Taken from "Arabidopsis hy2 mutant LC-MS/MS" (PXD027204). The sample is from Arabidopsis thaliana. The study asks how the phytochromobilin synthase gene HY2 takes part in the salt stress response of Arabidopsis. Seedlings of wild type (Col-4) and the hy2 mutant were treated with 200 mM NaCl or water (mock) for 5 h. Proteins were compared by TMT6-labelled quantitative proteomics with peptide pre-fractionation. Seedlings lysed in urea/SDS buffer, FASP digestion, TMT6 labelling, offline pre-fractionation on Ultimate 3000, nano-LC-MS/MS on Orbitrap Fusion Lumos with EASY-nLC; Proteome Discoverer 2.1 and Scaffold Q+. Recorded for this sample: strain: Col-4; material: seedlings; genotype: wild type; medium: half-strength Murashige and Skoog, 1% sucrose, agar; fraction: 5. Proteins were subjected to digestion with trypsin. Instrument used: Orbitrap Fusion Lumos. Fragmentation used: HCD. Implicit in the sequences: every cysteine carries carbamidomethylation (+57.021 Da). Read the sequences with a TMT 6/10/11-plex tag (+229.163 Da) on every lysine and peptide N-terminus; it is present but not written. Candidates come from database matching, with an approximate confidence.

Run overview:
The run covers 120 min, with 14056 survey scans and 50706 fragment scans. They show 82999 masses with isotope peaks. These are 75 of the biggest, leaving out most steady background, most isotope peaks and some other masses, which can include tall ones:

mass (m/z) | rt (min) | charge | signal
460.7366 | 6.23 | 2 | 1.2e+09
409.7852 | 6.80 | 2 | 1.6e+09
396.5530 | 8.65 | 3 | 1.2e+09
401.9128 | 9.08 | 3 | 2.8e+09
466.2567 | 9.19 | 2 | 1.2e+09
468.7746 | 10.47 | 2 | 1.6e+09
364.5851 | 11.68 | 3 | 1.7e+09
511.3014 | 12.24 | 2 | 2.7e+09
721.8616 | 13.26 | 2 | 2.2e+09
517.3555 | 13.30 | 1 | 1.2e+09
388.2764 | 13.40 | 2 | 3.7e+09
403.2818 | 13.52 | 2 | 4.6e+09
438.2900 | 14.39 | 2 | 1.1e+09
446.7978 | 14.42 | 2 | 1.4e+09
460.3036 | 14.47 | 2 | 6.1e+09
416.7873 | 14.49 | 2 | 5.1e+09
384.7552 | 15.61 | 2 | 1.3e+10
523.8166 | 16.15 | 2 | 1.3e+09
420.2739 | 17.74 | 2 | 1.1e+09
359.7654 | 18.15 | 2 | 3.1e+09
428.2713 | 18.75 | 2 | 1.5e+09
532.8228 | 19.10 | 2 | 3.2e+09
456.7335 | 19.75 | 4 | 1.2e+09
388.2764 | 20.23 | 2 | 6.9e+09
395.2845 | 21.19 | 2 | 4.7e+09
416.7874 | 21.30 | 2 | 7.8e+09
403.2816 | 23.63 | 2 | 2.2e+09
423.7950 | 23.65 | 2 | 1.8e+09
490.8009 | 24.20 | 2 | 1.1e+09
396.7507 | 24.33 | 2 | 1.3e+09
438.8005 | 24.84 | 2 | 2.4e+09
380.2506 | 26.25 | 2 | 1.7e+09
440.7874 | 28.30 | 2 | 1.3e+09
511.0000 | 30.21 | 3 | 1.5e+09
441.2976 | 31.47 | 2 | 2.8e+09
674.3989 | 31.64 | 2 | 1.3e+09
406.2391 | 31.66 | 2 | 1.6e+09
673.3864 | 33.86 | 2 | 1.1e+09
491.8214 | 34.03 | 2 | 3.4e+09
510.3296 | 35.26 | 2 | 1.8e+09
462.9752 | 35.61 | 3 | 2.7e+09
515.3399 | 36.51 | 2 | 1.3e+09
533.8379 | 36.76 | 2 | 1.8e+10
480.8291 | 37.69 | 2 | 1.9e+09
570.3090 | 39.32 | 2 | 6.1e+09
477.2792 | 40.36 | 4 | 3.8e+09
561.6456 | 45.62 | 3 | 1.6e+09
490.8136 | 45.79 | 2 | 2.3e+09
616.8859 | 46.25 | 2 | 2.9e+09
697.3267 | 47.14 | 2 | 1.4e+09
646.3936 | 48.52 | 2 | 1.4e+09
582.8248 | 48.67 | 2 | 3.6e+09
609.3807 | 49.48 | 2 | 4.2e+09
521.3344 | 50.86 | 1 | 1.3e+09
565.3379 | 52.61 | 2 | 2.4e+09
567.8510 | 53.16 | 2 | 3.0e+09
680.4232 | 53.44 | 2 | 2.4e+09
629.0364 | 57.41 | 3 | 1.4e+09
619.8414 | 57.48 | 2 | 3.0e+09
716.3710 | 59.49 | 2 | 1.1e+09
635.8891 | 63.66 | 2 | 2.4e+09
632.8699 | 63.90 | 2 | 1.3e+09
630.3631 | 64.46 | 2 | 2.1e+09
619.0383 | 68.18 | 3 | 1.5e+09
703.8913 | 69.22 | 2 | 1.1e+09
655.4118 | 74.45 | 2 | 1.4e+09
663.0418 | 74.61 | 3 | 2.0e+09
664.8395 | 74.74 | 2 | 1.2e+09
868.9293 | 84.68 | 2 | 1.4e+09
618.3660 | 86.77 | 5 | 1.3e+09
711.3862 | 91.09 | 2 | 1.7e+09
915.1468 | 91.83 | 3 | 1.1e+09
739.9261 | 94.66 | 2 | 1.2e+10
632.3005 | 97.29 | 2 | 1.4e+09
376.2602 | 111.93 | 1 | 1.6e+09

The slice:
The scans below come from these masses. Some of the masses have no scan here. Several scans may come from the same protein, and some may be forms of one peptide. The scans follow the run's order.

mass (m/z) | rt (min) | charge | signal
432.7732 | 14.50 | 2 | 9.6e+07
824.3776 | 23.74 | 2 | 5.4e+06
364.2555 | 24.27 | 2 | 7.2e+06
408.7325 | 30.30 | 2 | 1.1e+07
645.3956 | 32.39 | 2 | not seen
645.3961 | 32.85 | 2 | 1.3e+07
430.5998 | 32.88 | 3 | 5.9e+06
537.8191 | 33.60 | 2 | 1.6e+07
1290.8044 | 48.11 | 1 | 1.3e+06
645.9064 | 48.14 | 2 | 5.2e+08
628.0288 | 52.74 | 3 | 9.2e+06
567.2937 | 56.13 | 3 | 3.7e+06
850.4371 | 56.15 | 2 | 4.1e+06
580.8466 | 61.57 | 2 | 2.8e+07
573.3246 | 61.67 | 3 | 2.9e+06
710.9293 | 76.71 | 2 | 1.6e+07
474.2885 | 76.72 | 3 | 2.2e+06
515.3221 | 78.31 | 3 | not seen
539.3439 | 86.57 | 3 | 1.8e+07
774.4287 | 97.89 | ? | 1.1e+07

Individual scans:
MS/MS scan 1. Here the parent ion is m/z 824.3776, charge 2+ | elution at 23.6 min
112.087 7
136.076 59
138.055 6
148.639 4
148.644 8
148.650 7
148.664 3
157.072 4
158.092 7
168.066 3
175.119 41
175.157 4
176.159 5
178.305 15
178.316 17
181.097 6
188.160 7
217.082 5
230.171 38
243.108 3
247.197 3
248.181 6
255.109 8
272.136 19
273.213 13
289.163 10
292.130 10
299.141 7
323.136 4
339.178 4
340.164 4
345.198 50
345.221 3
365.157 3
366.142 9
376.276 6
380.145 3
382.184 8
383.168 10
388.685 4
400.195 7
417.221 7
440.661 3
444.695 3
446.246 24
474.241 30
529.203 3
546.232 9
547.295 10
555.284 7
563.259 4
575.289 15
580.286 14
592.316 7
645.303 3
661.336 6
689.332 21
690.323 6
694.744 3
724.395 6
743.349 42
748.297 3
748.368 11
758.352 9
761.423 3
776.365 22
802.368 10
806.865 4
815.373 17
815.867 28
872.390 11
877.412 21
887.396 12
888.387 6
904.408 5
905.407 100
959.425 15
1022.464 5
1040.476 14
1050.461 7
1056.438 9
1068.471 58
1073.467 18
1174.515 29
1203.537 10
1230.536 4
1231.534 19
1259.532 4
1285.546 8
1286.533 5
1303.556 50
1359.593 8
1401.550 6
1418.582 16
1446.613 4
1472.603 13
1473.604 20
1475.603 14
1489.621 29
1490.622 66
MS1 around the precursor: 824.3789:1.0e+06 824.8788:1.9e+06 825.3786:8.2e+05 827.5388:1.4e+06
Interpretation: DETNSEYYQNR
P(correct): 99%
Other possibilities: none in contention
Protein: Proton pump-interactor 1 (PPI1, O23144)
Peak identities:
mz,ion
112.087,imm. R-17
136.076,imm. Y
158.092,y1-17
175.119,y1
217.082,internal SE
230.171,tag ion
243.108,internal QN
272.136,y2-17
289.163,y2
292.130,internal YQ
345.198,b1
380.145,internal SEY
400.195,y3-17
417.221,y3
446.246,a2
474.241,b2
547.295,a3
563.259,y4-17
575.289,b3
580.286,y4
661.336,a4
689.332,b4
743.349,y5
748.368,a5
758.352,b5-18
776.365,b5
815.373,precursor-18^2+
815.867,precursor-17^2+
872.390,y6
877.412,a6
887.396,b6-18
888.387,b6-17
905.407,b6
959.425,y7
1040.476,a7
1050.461,b7-18
1056.438,y8-17
1068.471,b7
1073.467,y8
1174.515,y9
1203.537,a8
1231.534,b8
1285.546,y10-18
1286.533,y10-17
1303.556,y10
1359.593,b9

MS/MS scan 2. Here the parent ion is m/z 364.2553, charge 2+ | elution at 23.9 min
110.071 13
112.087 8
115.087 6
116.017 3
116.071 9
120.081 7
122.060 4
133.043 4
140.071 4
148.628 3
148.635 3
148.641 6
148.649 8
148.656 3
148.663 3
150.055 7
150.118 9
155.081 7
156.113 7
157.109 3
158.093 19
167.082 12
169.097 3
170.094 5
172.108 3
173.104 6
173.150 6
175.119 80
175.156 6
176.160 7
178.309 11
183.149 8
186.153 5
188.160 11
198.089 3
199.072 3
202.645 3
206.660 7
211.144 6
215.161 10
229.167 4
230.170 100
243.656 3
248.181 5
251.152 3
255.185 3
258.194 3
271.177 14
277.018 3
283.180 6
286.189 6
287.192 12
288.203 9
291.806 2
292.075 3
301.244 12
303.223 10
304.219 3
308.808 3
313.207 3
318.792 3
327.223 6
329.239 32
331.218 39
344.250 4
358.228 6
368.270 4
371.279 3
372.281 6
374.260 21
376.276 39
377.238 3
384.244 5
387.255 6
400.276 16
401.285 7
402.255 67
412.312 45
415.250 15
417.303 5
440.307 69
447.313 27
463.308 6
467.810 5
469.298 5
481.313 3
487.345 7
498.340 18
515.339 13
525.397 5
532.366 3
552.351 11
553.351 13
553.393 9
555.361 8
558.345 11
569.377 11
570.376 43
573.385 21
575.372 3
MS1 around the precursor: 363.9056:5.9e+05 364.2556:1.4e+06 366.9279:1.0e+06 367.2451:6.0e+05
Interpretation: none found

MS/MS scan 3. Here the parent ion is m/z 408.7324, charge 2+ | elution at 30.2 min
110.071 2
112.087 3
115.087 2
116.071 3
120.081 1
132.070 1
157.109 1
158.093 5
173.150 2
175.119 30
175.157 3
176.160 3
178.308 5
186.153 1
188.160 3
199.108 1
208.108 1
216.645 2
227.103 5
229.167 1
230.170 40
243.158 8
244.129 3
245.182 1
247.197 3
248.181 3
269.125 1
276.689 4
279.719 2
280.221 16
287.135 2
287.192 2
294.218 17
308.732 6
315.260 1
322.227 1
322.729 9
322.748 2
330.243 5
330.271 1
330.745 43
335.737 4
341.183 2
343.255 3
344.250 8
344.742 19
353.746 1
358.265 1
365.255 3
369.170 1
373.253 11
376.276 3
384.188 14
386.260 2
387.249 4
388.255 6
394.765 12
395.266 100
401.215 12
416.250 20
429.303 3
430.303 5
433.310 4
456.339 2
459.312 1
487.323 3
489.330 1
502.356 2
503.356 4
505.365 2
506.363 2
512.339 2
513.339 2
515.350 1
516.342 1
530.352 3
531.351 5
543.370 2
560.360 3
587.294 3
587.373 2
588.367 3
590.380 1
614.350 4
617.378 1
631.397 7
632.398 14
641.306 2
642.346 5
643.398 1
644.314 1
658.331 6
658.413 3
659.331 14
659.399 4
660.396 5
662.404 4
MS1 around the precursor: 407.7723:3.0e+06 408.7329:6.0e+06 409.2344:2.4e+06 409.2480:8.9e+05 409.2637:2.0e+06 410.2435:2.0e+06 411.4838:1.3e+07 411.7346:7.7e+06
Interpretation: no confident match

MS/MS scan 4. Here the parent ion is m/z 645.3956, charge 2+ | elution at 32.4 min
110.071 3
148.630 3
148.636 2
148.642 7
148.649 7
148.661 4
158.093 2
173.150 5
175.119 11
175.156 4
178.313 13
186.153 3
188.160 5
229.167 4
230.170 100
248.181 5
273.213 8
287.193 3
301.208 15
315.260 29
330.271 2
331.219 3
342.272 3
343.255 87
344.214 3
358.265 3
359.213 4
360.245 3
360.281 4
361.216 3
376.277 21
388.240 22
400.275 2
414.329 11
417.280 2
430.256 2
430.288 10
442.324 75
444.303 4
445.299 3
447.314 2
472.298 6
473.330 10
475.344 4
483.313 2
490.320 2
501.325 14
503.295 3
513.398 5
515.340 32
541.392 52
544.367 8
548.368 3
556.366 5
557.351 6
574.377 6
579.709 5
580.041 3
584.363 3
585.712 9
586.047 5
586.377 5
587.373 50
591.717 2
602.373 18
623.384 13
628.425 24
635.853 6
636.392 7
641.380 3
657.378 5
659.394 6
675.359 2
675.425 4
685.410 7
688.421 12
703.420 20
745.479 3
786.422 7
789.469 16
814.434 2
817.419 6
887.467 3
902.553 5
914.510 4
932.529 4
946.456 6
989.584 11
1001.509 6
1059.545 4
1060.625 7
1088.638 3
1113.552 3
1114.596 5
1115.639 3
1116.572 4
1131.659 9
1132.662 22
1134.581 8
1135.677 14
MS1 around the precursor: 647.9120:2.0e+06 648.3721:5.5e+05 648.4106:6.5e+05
Interpretation: ASITTPNK
P(correct): 99%
Other possibilities: none in contention
Protein: Valyl-tRNA synthetase (AT9943_LOCUS19329, A0A7G2F850)
Peak identities:
mz,ion
230.170,tag ion
273.213,a1
301.208,b1
358.265,y1-18
360.245,a2
376.277,y1
388.240,b2
473.330,a3
483.313,b3-18
490.320,y2
501.325,b3
574.377,a4
584.363,b4-18
587.373,y3
602.373,b4
636.392,precursor-18^2+
675.425,a5
685.410,b5-18
688.421,y4
703.420,b5
789.469,y5
902.553,y6
914.510,b7
989.584,y7

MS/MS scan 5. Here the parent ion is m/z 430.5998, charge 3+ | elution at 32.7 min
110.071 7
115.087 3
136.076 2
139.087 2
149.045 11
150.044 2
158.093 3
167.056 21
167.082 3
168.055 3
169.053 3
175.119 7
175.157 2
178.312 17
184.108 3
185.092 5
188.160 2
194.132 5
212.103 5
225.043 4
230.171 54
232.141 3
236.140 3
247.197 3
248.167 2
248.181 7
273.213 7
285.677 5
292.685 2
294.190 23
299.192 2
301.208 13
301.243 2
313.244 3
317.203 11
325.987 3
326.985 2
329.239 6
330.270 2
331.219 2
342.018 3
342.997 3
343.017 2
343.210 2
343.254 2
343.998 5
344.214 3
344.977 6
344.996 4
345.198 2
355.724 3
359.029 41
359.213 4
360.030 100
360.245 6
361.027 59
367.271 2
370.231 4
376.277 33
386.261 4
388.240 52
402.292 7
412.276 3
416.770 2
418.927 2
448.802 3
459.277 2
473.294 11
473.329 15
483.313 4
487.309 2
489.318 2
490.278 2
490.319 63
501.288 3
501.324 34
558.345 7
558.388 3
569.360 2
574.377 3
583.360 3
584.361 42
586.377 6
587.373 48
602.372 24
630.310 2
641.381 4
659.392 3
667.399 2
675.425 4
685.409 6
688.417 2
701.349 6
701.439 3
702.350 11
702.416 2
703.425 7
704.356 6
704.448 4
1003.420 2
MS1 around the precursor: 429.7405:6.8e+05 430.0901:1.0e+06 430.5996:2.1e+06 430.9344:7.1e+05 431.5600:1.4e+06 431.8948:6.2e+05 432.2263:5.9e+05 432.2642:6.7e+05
The same neutral mass as scan 4, at another charge and at about the same time. The peaks in common include that scan's b2, b3, b4, b5, y1, y2, y3 and y4.
Interpretation: ASITTPNK
P(correct): 99%
Other possibilities: none in contention
Protein: Valyl-tRNA synthetase (AT9943_LOCUS19329, A0A7G2F850)
Peak identities:
mz,ion
184.108,internal PN-28
212.103,internal PN
230.171,tag ion
273.213,a1
285.677,y3-17^2+
294.190,y3^2+
301.208,b1
360.245,a2
370.231,b2-18
376.277,y1
388.240,b2
473.294,y2-17
473.329,a3
483.313,b3-18
490.319,y2
501.324,b3
569.360,y3-18
574.377,a4
584.361,b4-18
587.373,y3
602.372,b4
675.425,a5
685.409,b5-18
688.417,y4
703.425,b5

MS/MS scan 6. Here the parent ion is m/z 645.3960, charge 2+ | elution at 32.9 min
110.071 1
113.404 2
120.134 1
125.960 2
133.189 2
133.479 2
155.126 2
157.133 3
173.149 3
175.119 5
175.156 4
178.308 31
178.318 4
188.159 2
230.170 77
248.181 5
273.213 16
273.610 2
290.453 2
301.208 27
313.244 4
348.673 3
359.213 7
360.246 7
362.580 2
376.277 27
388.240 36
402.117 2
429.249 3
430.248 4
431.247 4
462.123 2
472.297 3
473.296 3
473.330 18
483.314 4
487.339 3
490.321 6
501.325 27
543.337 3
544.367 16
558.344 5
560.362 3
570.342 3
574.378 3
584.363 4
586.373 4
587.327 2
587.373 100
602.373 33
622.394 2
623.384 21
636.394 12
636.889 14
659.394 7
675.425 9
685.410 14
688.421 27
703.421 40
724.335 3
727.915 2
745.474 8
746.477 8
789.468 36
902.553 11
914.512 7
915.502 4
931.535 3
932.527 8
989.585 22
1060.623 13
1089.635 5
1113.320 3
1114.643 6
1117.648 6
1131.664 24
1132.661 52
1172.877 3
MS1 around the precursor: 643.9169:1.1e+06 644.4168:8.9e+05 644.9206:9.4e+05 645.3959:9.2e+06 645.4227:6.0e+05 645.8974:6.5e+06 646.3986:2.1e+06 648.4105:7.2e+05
The same neutral mass as scan 5, at another charge and at about the same time. Shared peaks include that scan's b2, b3, b4, b5, y1, y2, y3 and y4.
Interpretation: ASITTPNK
P(correct): 99%
Other possibilities: none in contention
Protein: Valyl-tRNA synthetase (AT9943_LOCUS19329, A0A7G2F850)
Peak identities:
mz,ion
230.170,tag ion
273.213,a1
301.208,b1
360.246,a2
376.277,y1
388.240,b2
473.296,y2-17
473.330,a3
483.314,b3-18
490.321,y2
501.325,b3
570.342,y3-17
574.378,a4
584.363,b4-18
587.373,y3
602.373,b4
636.394,precursor-18^2+
636.889,precursor-17^2+
675.425,a5
685.410,b5-18
688.421,y4
703.421,b5
789.468,y5
902.553,y6
914.512,b7
989.585,y7

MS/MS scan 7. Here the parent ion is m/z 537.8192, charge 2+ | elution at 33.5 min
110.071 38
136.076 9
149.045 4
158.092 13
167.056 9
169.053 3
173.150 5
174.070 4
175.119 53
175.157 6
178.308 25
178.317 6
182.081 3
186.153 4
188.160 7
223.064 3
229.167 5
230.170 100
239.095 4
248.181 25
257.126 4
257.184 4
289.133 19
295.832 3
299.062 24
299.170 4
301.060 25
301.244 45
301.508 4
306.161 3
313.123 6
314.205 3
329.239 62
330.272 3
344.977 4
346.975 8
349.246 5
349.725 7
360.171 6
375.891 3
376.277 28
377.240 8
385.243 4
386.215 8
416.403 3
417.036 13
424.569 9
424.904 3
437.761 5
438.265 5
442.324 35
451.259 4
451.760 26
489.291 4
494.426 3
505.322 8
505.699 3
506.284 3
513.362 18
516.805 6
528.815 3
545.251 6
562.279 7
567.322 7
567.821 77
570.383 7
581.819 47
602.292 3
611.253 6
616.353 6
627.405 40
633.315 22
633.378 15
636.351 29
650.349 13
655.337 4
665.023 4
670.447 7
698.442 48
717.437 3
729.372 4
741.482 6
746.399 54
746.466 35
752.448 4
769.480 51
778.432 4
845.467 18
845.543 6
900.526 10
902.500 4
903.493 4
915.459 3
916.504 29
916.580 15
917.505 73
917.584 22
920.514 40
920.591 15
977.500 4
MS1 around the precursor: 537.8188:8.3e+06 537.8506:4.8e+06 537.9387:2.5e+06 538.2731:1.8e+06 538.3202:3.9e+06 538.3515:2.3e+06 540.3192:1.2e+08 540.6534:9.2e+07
Interpretation: VIANAAMR
P(correct): 99%
Other possibilities: none in contention
Protein: Proton pump-interactor 1 (PPI1, O23144)
Peak identities:
mz,ion
158.092,y1-17
175.119,y1
230.170,tag ion
257.126,internal ANA
289.133,y2-17
299.170,internal IAN
301.244,a1
306.161,y2
329.239,b1
360.171,y3-17
442.324,b2
513.362,b3
528.815,precursor-18^2+
545.251,y5-17
562.279,y5
627.405,b4
633.315,y6
670.447,a5
698.442,b5
729.372,y7-17
741.482,a6
746.399,y7
752.448,b6-17
769.480,b6
900.526,b7

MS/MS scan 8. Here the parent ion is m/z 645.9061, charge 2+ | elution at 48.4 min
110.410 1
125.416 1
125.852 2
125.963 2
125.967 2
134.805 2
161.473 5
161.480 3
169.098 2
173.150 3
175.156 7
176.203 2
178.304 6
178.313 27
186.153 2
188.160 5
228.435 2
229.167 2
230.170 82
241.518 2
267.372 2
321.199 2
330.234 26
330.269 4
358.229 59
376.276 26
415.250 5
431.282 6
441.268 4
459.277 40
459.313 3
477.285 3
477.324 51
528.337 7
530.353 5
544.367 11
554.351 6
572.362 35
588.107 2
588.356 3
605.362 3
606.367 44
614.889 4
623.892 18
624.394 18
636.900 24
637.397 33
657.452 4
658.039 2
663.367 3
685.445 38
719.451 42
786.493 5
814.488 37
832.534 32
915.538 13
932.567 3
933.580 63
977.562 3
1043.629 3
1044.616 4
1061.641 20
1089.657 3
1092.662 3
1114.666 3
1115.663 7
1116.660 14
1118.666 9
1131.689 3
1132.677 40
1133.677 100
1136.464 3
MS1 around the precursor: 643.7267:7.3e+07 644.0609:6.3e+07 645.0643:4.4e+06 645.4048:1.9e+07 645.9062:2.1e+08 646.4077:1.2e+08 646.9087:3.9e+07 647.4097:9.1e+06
Interpretation: QTLLETK
P(correct): 99%
Other possibilities: none in contention
Protein: Photosystem II stability/assembly factor HCF136, chloroplastic (HCF136, O82660)
Peak identities:
mz,ion
230.170,tag ion
330.234,a1
358.229,b1
376.276,y1
431.282,a2
441.268,b2-18
459.277,b2
459.313,y2-18
477.324,y2
544.367,a3
554.351,b3-18
572.362,b3
588.356,y3-18
606.367,y3
636.900,precursor-18^2+
637.397,precursor-17^2+
657.452,a4
685.445,b4
719.451,y4
786.493,a5
814.488,b5
832.534,y5
915.538,b6
933.580,y6

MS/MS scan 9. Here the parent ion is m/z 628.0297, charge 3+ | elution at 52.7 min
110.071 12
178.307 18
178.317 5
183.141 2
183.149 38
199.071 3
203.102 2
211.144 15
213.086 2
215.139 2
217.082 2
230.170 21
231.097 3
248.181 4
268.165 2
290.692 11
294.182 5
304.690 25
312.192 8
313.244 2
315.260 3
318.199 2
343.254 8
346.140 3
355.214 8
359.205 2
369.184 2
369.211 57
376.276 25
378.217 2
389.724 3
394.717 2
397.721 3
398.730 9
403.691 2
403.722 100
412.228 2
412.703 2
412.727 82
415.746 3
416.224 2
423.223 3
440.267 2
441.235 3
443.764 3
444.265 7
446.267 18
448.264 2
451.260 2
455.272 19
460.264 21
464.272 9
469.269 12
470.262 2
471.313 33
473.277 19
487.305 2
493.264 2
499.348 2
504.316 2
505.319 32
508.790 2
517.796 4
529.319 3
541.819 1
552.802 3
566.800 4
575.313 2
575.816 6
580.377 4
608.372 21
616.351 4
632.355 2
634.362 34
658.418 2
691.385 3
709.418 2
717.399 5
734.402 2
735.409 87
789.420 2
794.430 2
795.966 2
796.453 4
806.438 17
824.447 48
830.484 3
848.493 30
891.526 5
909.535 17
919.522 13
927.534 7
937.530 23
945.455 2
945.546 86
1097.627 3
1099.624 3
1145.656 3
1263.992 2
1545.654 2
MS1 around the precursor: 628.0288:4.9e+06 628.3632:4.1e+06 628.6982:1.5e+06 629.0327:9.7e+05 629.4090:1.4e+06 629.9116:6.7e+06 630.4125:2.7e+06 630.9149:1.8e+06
Interpretation: IQHESIPLTEEK
P(correct): 99%
Other possibilities: none in contention
Protein: Proton pump-interactor 1 (PPI1, O23144)
Peak identities:
mz,ion
110.071,imm. H
183.149,internal IP-28
199.071,internal ES-18
203.102,internal TE-28
211.144,internal IP
213.086,internal TE-18
215.139,internal LT
217.082,internal ES
230.170,tag ion
231.097,internal TE
294.182,internal PLT-18
304.690,b3^2+
312.192,internal PLT
315.260,a1
343.254,b1
359.205,y4-18^2+
369.211,b4^2+
376.276,y1
403.722,b5-18^2+
412.727,b5^2+
415.746,y5-18^2+
441.235,internal PLTE
460.264,b6-18^2+
464.272,y6-18^2+
469.269,b6^2+
471.313,b2
473.277,y6^2+
487.305,y2-18
505.319,y2
508.790,b7-18^2+
517.796,b7^2+
580.377,a3
608.372,b3
616.351,y3-18
634.362,y3
717.399,y4-18
735.409,y4
796.453,a5
806.438,b5-18
824.447,b5
830.484,y5-18
848.493,y5
909.535,a6
919.522,b6-18
927.534,y6-18
937.530,b6
945.546,y6
1145.656,y8

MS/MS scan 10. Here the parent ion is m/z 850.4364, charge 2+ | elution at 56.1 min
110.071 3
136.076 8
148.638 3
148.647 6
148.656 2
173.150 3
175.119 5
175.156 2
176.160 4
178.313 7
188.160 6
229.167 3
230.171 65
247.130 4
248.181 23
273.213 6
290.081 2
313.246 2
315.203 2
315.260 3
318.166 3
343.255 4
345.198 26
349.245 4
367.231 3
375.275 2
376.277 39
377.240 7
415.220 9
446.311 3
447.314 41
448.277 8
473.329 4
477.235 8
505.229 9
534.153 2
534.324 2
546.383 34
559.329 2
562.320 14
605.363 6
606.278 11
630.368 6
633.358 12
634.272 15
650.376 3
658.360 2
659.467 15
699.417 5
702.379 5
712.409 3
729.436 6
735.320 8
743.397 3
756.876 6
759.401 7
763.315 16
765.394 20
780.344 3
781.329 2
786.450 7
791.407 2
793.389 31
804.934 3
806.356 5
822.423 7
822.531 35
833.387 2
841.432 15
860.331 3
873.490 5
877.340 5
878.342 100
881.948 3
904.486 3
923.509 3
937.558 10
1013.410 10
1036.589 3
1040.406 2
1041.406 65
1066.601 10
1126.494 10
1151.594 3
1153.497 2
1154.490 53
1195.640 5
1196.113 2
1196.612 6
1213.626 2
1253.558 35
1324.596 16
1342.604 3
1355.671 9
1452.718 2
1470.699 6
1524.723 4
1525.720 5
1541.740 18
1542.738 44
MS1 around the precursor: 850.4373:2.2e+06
Interpretation: DCEEDYIVAK
P(correct): 99%
Other possibilities: none in contention
Protein: Valyl-tRNA synthetase (AT9943_LOCUS19329, A0A7G2F850)
Peak identities:
mz,ion
136.076,imm. Y
230.171,tag ion
290.081,internal CE
345.198,b1
376.277,y1
447.314,y2
477.235,a2
505.229,b2
534.153,internal CEED
546.383,y3
606.278,a3
634.272,b3
659.467,y4
735.320,a4
763.315,b4
822.531,y5
841.432,precursor-18^2+
860.331,b5-18
878.342,b5
937.558,y6
1013.410,a6
1041.406,b6
1066.601,y7
1126.494,a7
1154.490,b7
1195.640,y8
1253.558,b8
1324.596,b9
1355.671,y9

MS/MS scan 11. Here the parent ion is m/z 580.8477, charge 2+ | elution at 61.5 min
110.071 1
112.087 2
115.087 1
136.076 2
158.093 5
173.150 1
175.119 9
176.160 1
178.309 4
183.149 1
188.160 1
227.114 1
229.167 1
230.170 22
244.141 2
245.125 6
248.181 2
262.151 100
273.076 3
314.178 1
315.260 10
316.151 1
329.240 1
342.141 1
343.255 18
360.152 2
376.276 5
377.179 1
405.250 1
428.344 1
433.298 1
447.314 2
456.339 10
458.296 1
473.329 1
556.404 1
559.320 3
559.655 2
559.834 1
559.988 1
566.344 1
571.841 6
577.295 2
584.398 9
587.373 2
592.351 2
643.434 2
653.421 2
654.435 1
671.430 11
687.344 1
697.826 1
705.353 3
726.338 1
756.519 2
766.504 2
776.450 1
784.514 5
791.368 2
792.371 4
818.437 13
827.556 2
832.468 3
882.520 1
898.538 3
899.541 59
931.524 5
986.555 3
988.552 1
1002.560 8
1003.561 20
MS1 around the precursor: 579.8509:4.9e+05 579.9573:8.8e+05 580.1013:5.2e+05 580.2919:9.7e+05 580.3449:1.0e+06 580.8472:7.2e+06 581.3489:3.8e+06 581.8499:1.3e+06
Interpretation: ILQSLDSR
P(correct): 99%
Other possibilities: none in contention
Protein: Proton pump-interactor 1 (PPI1, O23144)
Peak identities:
mz,ion
112.087,imm. R-17
158.093,y1-17
175.119,y1
230.170,tag ion
244.141,y2-18
245.125,y2-17
262.151,y2
315.260,a1
316.151,internal SLD
343.255,b1
360.152,y3-17
377.179,y3
428.344,a2
456.339,b2
556.404,a3
571.841,precursor-18^2+
577.295,y5
584.398,b3
643.434,a4
653.421,b4-18
671.430,b4
687.344,y6-18
705.353,y6
756.519,a5
766.504,b5-18
784.514,b5
818.437,y7
882.520,b6-17
899.541,b6

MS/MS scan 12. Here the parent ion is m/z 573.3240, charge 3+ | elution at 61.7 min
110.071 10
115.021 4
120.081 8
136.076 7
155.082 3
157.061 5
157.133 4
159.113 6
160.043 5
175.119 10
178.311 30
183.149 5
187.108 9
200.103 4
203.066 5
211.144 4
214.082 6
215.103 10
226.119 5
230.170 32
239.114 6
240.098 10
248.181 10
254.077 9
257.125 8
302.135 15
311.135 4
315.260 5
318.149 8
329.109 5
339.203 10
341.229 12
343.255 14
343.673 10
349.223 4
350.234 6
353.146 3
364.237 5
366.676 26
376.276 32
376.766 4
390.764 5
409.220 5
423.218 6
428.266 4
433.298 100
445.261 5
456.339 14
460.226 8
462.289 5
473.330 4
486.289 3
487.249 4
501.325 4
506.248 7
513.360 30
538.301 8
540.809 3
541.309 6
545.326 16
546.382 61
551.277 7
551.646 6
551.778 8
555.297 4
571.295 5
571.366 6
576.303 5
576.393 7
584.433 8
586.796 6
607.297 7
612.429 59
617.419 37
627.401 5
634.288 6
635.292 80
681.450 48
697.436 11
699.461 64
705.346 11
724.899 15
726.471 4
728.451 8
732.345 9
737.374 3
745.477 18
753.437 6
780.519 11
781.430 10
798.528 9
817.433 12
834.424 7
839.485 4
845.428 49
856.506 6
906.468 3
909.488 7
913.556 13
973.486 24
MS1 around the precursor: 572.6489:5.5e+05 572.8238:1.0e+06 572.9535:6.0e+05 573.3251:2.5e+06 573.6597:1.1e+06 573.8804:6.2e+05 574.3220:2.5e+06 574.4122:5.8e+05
Interpretation: EM(+15.99)EPLQQALGK
P(correct): 99%
Other possibilities: none in contention
Protein: Proton pump-interactor 1 (PPI1, O23144)
Peak identities:
mz,ion
230.170,tag ion
339.203,internal PLQ
376.276,y1
433.298,y2
506.248,b2
538.301,internal PLQQA
546.382,y3
571.295,b3-64
607.297,a3
617.419,y4
635.292,b3
728.451,y5-17
732.345,b4
745.477,y5
781.430,b5-64
817.433,a5
845.428,b5
856.506,y6-17
909.488,b6-64
973.486,b6

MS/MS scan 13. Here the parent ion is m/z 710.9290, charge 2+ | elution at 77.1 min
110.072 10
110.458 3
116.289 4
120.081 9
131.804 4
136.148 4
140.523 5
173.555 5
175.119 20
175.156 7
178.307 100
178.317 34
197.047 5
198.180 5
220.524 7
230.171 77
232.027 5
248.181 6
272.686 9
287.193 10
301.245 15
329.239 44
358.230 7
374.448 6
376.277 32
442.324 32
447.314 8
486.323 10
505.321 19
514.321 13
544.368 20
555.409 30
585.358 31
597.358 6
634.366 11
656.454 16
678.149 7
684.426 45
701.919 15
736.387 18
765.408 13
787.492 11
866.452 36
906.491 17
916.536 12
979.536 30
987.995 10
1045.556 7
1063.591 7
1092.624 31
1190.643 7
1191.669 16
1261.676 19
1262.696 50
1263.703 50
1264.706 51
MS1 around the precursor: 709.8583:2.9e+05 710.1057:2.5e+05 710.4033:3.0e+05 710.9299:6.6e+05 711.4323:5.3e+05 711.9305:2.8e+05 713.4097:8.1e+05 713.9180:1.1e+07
Interpretation: VLLTMEEK
P(correct): 99%
Other possibilities: none in contention
Protein: Valyl-tRNA synthetase (AT9943_LOCUS19329, A0A7G2F850)
Peak identities:
mz,ion
230.171,tag ion
301.245,a1
329.239,b1
376.277,y1
442.324,b2
505.321,y2
555.409,b3
634.366,y3
656.454,b4
701.919,precursor-18^2+
765.408,y4
787.492,b5
866.452,y5
916.536,b6
979.536,y6
1092.624,y7
Further peaks fit a co-eluting peptide: GAGVAVPMFSVR, 2+, precursor 710.40. Ions: y1 175.119, b2 358.230, b4 514.321, b5 585.358, b6 684.426, y6 736.387, y8 906.491

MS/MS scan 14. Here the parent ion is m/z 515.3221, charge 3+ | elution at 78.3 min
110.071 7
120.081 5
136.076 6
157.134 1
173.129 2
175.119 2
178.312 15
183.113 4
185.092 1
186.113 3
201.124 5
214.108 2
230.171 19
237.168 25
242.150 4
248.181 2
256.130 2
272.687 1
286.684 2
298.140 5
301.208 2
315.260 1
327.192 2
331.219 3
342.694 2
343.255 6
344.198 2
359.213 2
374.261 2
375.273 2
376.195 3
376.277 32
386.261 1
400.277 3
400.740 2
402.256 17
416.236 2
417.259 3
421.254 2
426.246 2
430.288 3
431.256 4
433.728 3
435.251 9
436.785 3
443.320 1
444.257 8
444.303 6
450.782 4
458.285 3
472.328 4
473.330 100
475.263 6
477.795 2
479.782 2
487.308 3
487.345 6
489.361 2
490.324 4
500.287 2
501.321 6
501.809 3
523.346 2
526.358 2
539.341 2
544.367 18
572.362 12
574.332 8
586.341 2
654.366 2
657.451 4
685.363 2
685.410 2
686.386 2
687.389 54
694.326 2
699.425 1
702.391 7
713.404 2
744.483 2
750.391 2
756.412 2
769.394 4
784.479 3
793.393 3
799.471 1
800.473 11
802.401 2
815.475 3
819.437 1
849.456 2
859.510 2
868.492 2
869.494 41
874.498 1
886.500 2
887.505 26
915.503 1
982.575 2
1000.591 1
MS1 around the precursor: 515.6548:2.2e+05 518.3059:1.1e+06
Interpretation: ISAADLSLAPK
P(correct): 99%
Other possibilities: none in contention
Protein: Valyl-tRNA synthetase (AT9943_LOCUS19329, A0A7G2F850)
Peak identities:
mz,ion
173.129,internal LS-28
183.113,internal LS-18
201.124,internal LS
230.171,tag ion
237.168,y2^2+
272.687,y3^2+
315.260,a1
343.255,b1
376.277,y1
430.288,b2
473.330,y2
477.795,y7-18^2+
501.321,b3
526.358,y3-18
544.367,y3
572.362,b4
657.451,y4
687.389,b5
744.483,y5
800.473,b6
859.510,a7
869.494,b7-18
887.505,b7
982.575,b8-18
1000.591,b8

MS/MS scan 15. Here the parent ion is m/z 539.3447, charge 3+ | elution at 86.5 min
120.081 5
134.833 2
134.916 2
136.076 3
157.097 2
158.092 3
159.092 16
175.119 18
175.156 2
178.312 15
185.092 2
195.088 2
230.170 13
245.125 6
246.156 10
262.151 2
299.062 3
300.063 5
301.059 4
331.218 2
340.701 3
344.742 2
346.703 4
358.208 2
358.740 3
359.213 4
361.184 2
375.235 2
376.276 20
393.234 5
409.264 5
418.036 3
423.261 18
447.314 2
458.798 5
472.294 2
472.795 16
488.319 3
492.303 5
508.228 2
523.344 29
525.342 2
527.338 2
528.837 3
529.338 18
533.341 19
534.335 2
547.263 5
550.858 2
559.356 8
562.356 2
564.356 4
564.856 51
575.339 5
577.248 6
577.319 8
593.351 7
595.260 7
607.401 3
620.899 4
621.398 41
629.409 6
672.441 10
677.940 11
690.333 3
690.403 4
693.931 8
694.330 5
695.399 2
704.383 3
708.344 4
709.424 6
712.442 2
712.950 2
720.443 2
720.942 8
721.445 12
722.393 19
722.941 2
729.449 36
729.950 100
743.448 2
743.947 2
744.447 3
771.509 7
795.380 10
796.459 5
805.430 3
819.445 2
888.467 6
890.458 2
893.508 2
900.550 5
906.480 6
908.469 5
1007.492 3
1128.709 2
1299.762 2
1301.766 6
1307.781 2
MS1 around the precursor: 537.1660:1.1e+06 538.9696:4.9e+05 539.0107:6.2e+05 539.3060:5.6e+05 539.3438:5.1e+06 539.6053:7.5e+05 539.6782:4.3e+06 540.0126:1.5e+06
Interpretation: EKEVLALLSR
P(correct): 99%
Other possibilities: none in contention
Protein: Valyl-tRNA synthetase (AT9943_LOCUS19329, A0A7G2F850)
Peak identities:
mz,ion
158.092,y1-17
175.119,y1
230.170,tag ion
245.125,y2-17
262.151,y2
331.218,a1
358.208,y3-17
358.740,b2^2+
359.213,b1
375.235,y3
423.261,b3^2+
472.795,b4^2+
488.319,y4
529.338,b5^2+
533.341,precursor-18^3+
559.356,y5
564.856,b6^2+
620.899,y9-17^2+
621.398,b7^2+
629.409,y9^2+
672.441,y6
677.940,b8^2+
712.950,b9-17^2+
771.509,y7
900.550,y8
1128.709,b6

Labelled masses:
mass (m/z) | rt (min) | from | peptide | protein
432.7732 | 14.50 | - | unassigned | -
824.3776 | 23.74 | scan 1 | DETNSEYYQNR | PPI1
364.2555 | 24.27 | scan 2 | unassigned | -
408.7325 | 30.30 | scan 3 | unassigned | -
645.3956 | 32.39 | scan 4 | ASITTPNK | Valyl-tRNA synthetase (A0A7G2F850)
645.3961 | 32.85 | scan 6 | ASITTPNK | Valyl-tRNA synthetase (A0A7G2F850)
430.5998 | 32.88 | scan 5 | ASITTPNK | Valyl-tRNA synthetase (A0A7G2F850)
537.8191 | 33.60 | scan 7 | VIANAAMR | PPI1
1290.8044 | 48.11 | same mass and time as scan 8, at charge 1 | QTLLETK | HCF136
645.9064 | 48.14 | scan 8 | QTLLETK | HCF136
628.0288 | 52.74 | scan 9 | IQHESIPLTEEK | PPI1
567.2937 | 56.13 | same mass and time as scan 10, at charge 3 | DCEEDYIVAK | Valyl-tRNA synthetase (A0A7G2F850)
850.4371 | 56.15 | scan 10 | DCEEDYIVAK | Valyl-tRNA synthetase (A0A7G2F850)
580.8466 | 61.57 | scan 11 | ILQSLDSR | PPI1
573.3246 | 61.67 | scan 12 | EM(+15.99)EPLQQALGK | PPI1
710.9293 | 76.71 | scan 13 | VLLTMEEK | Valyl-tRNA synthetase (A0A7G2F850)
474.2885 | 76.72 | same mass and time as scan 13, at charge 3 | VLLTMEEK | Valyl-tRNA synthetase (A0A7G2F850)
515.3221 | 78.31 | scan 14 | ISAADLSLAPK | Valyl-tRNA synthetase (A0A7G2F850)
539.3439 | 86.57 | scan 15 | EKEVLALLSR | Valyl-tRNA synthetase (A0A7G2F850)
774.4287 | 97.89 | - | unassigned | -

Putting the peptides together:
- Scans 1, 7, 9, 11 and 12: 5 peptides of Proton pump-interactor 1 (PPI1, O23144). These scans cover residues 151-161, 193-204, 220-227, 308-318 and 365-372 of its 612 residues.
- Scans 4, 5, 6, 10, 13, 14 and 15: 5 peptides of Valyl-tRNA synthetase (AT9943_LOCUS19329, A0A7G2F850). These scans cover residues 570-577, 587-594, 707-717, 1274-1283 and 1640-1649 of its 2462 residues.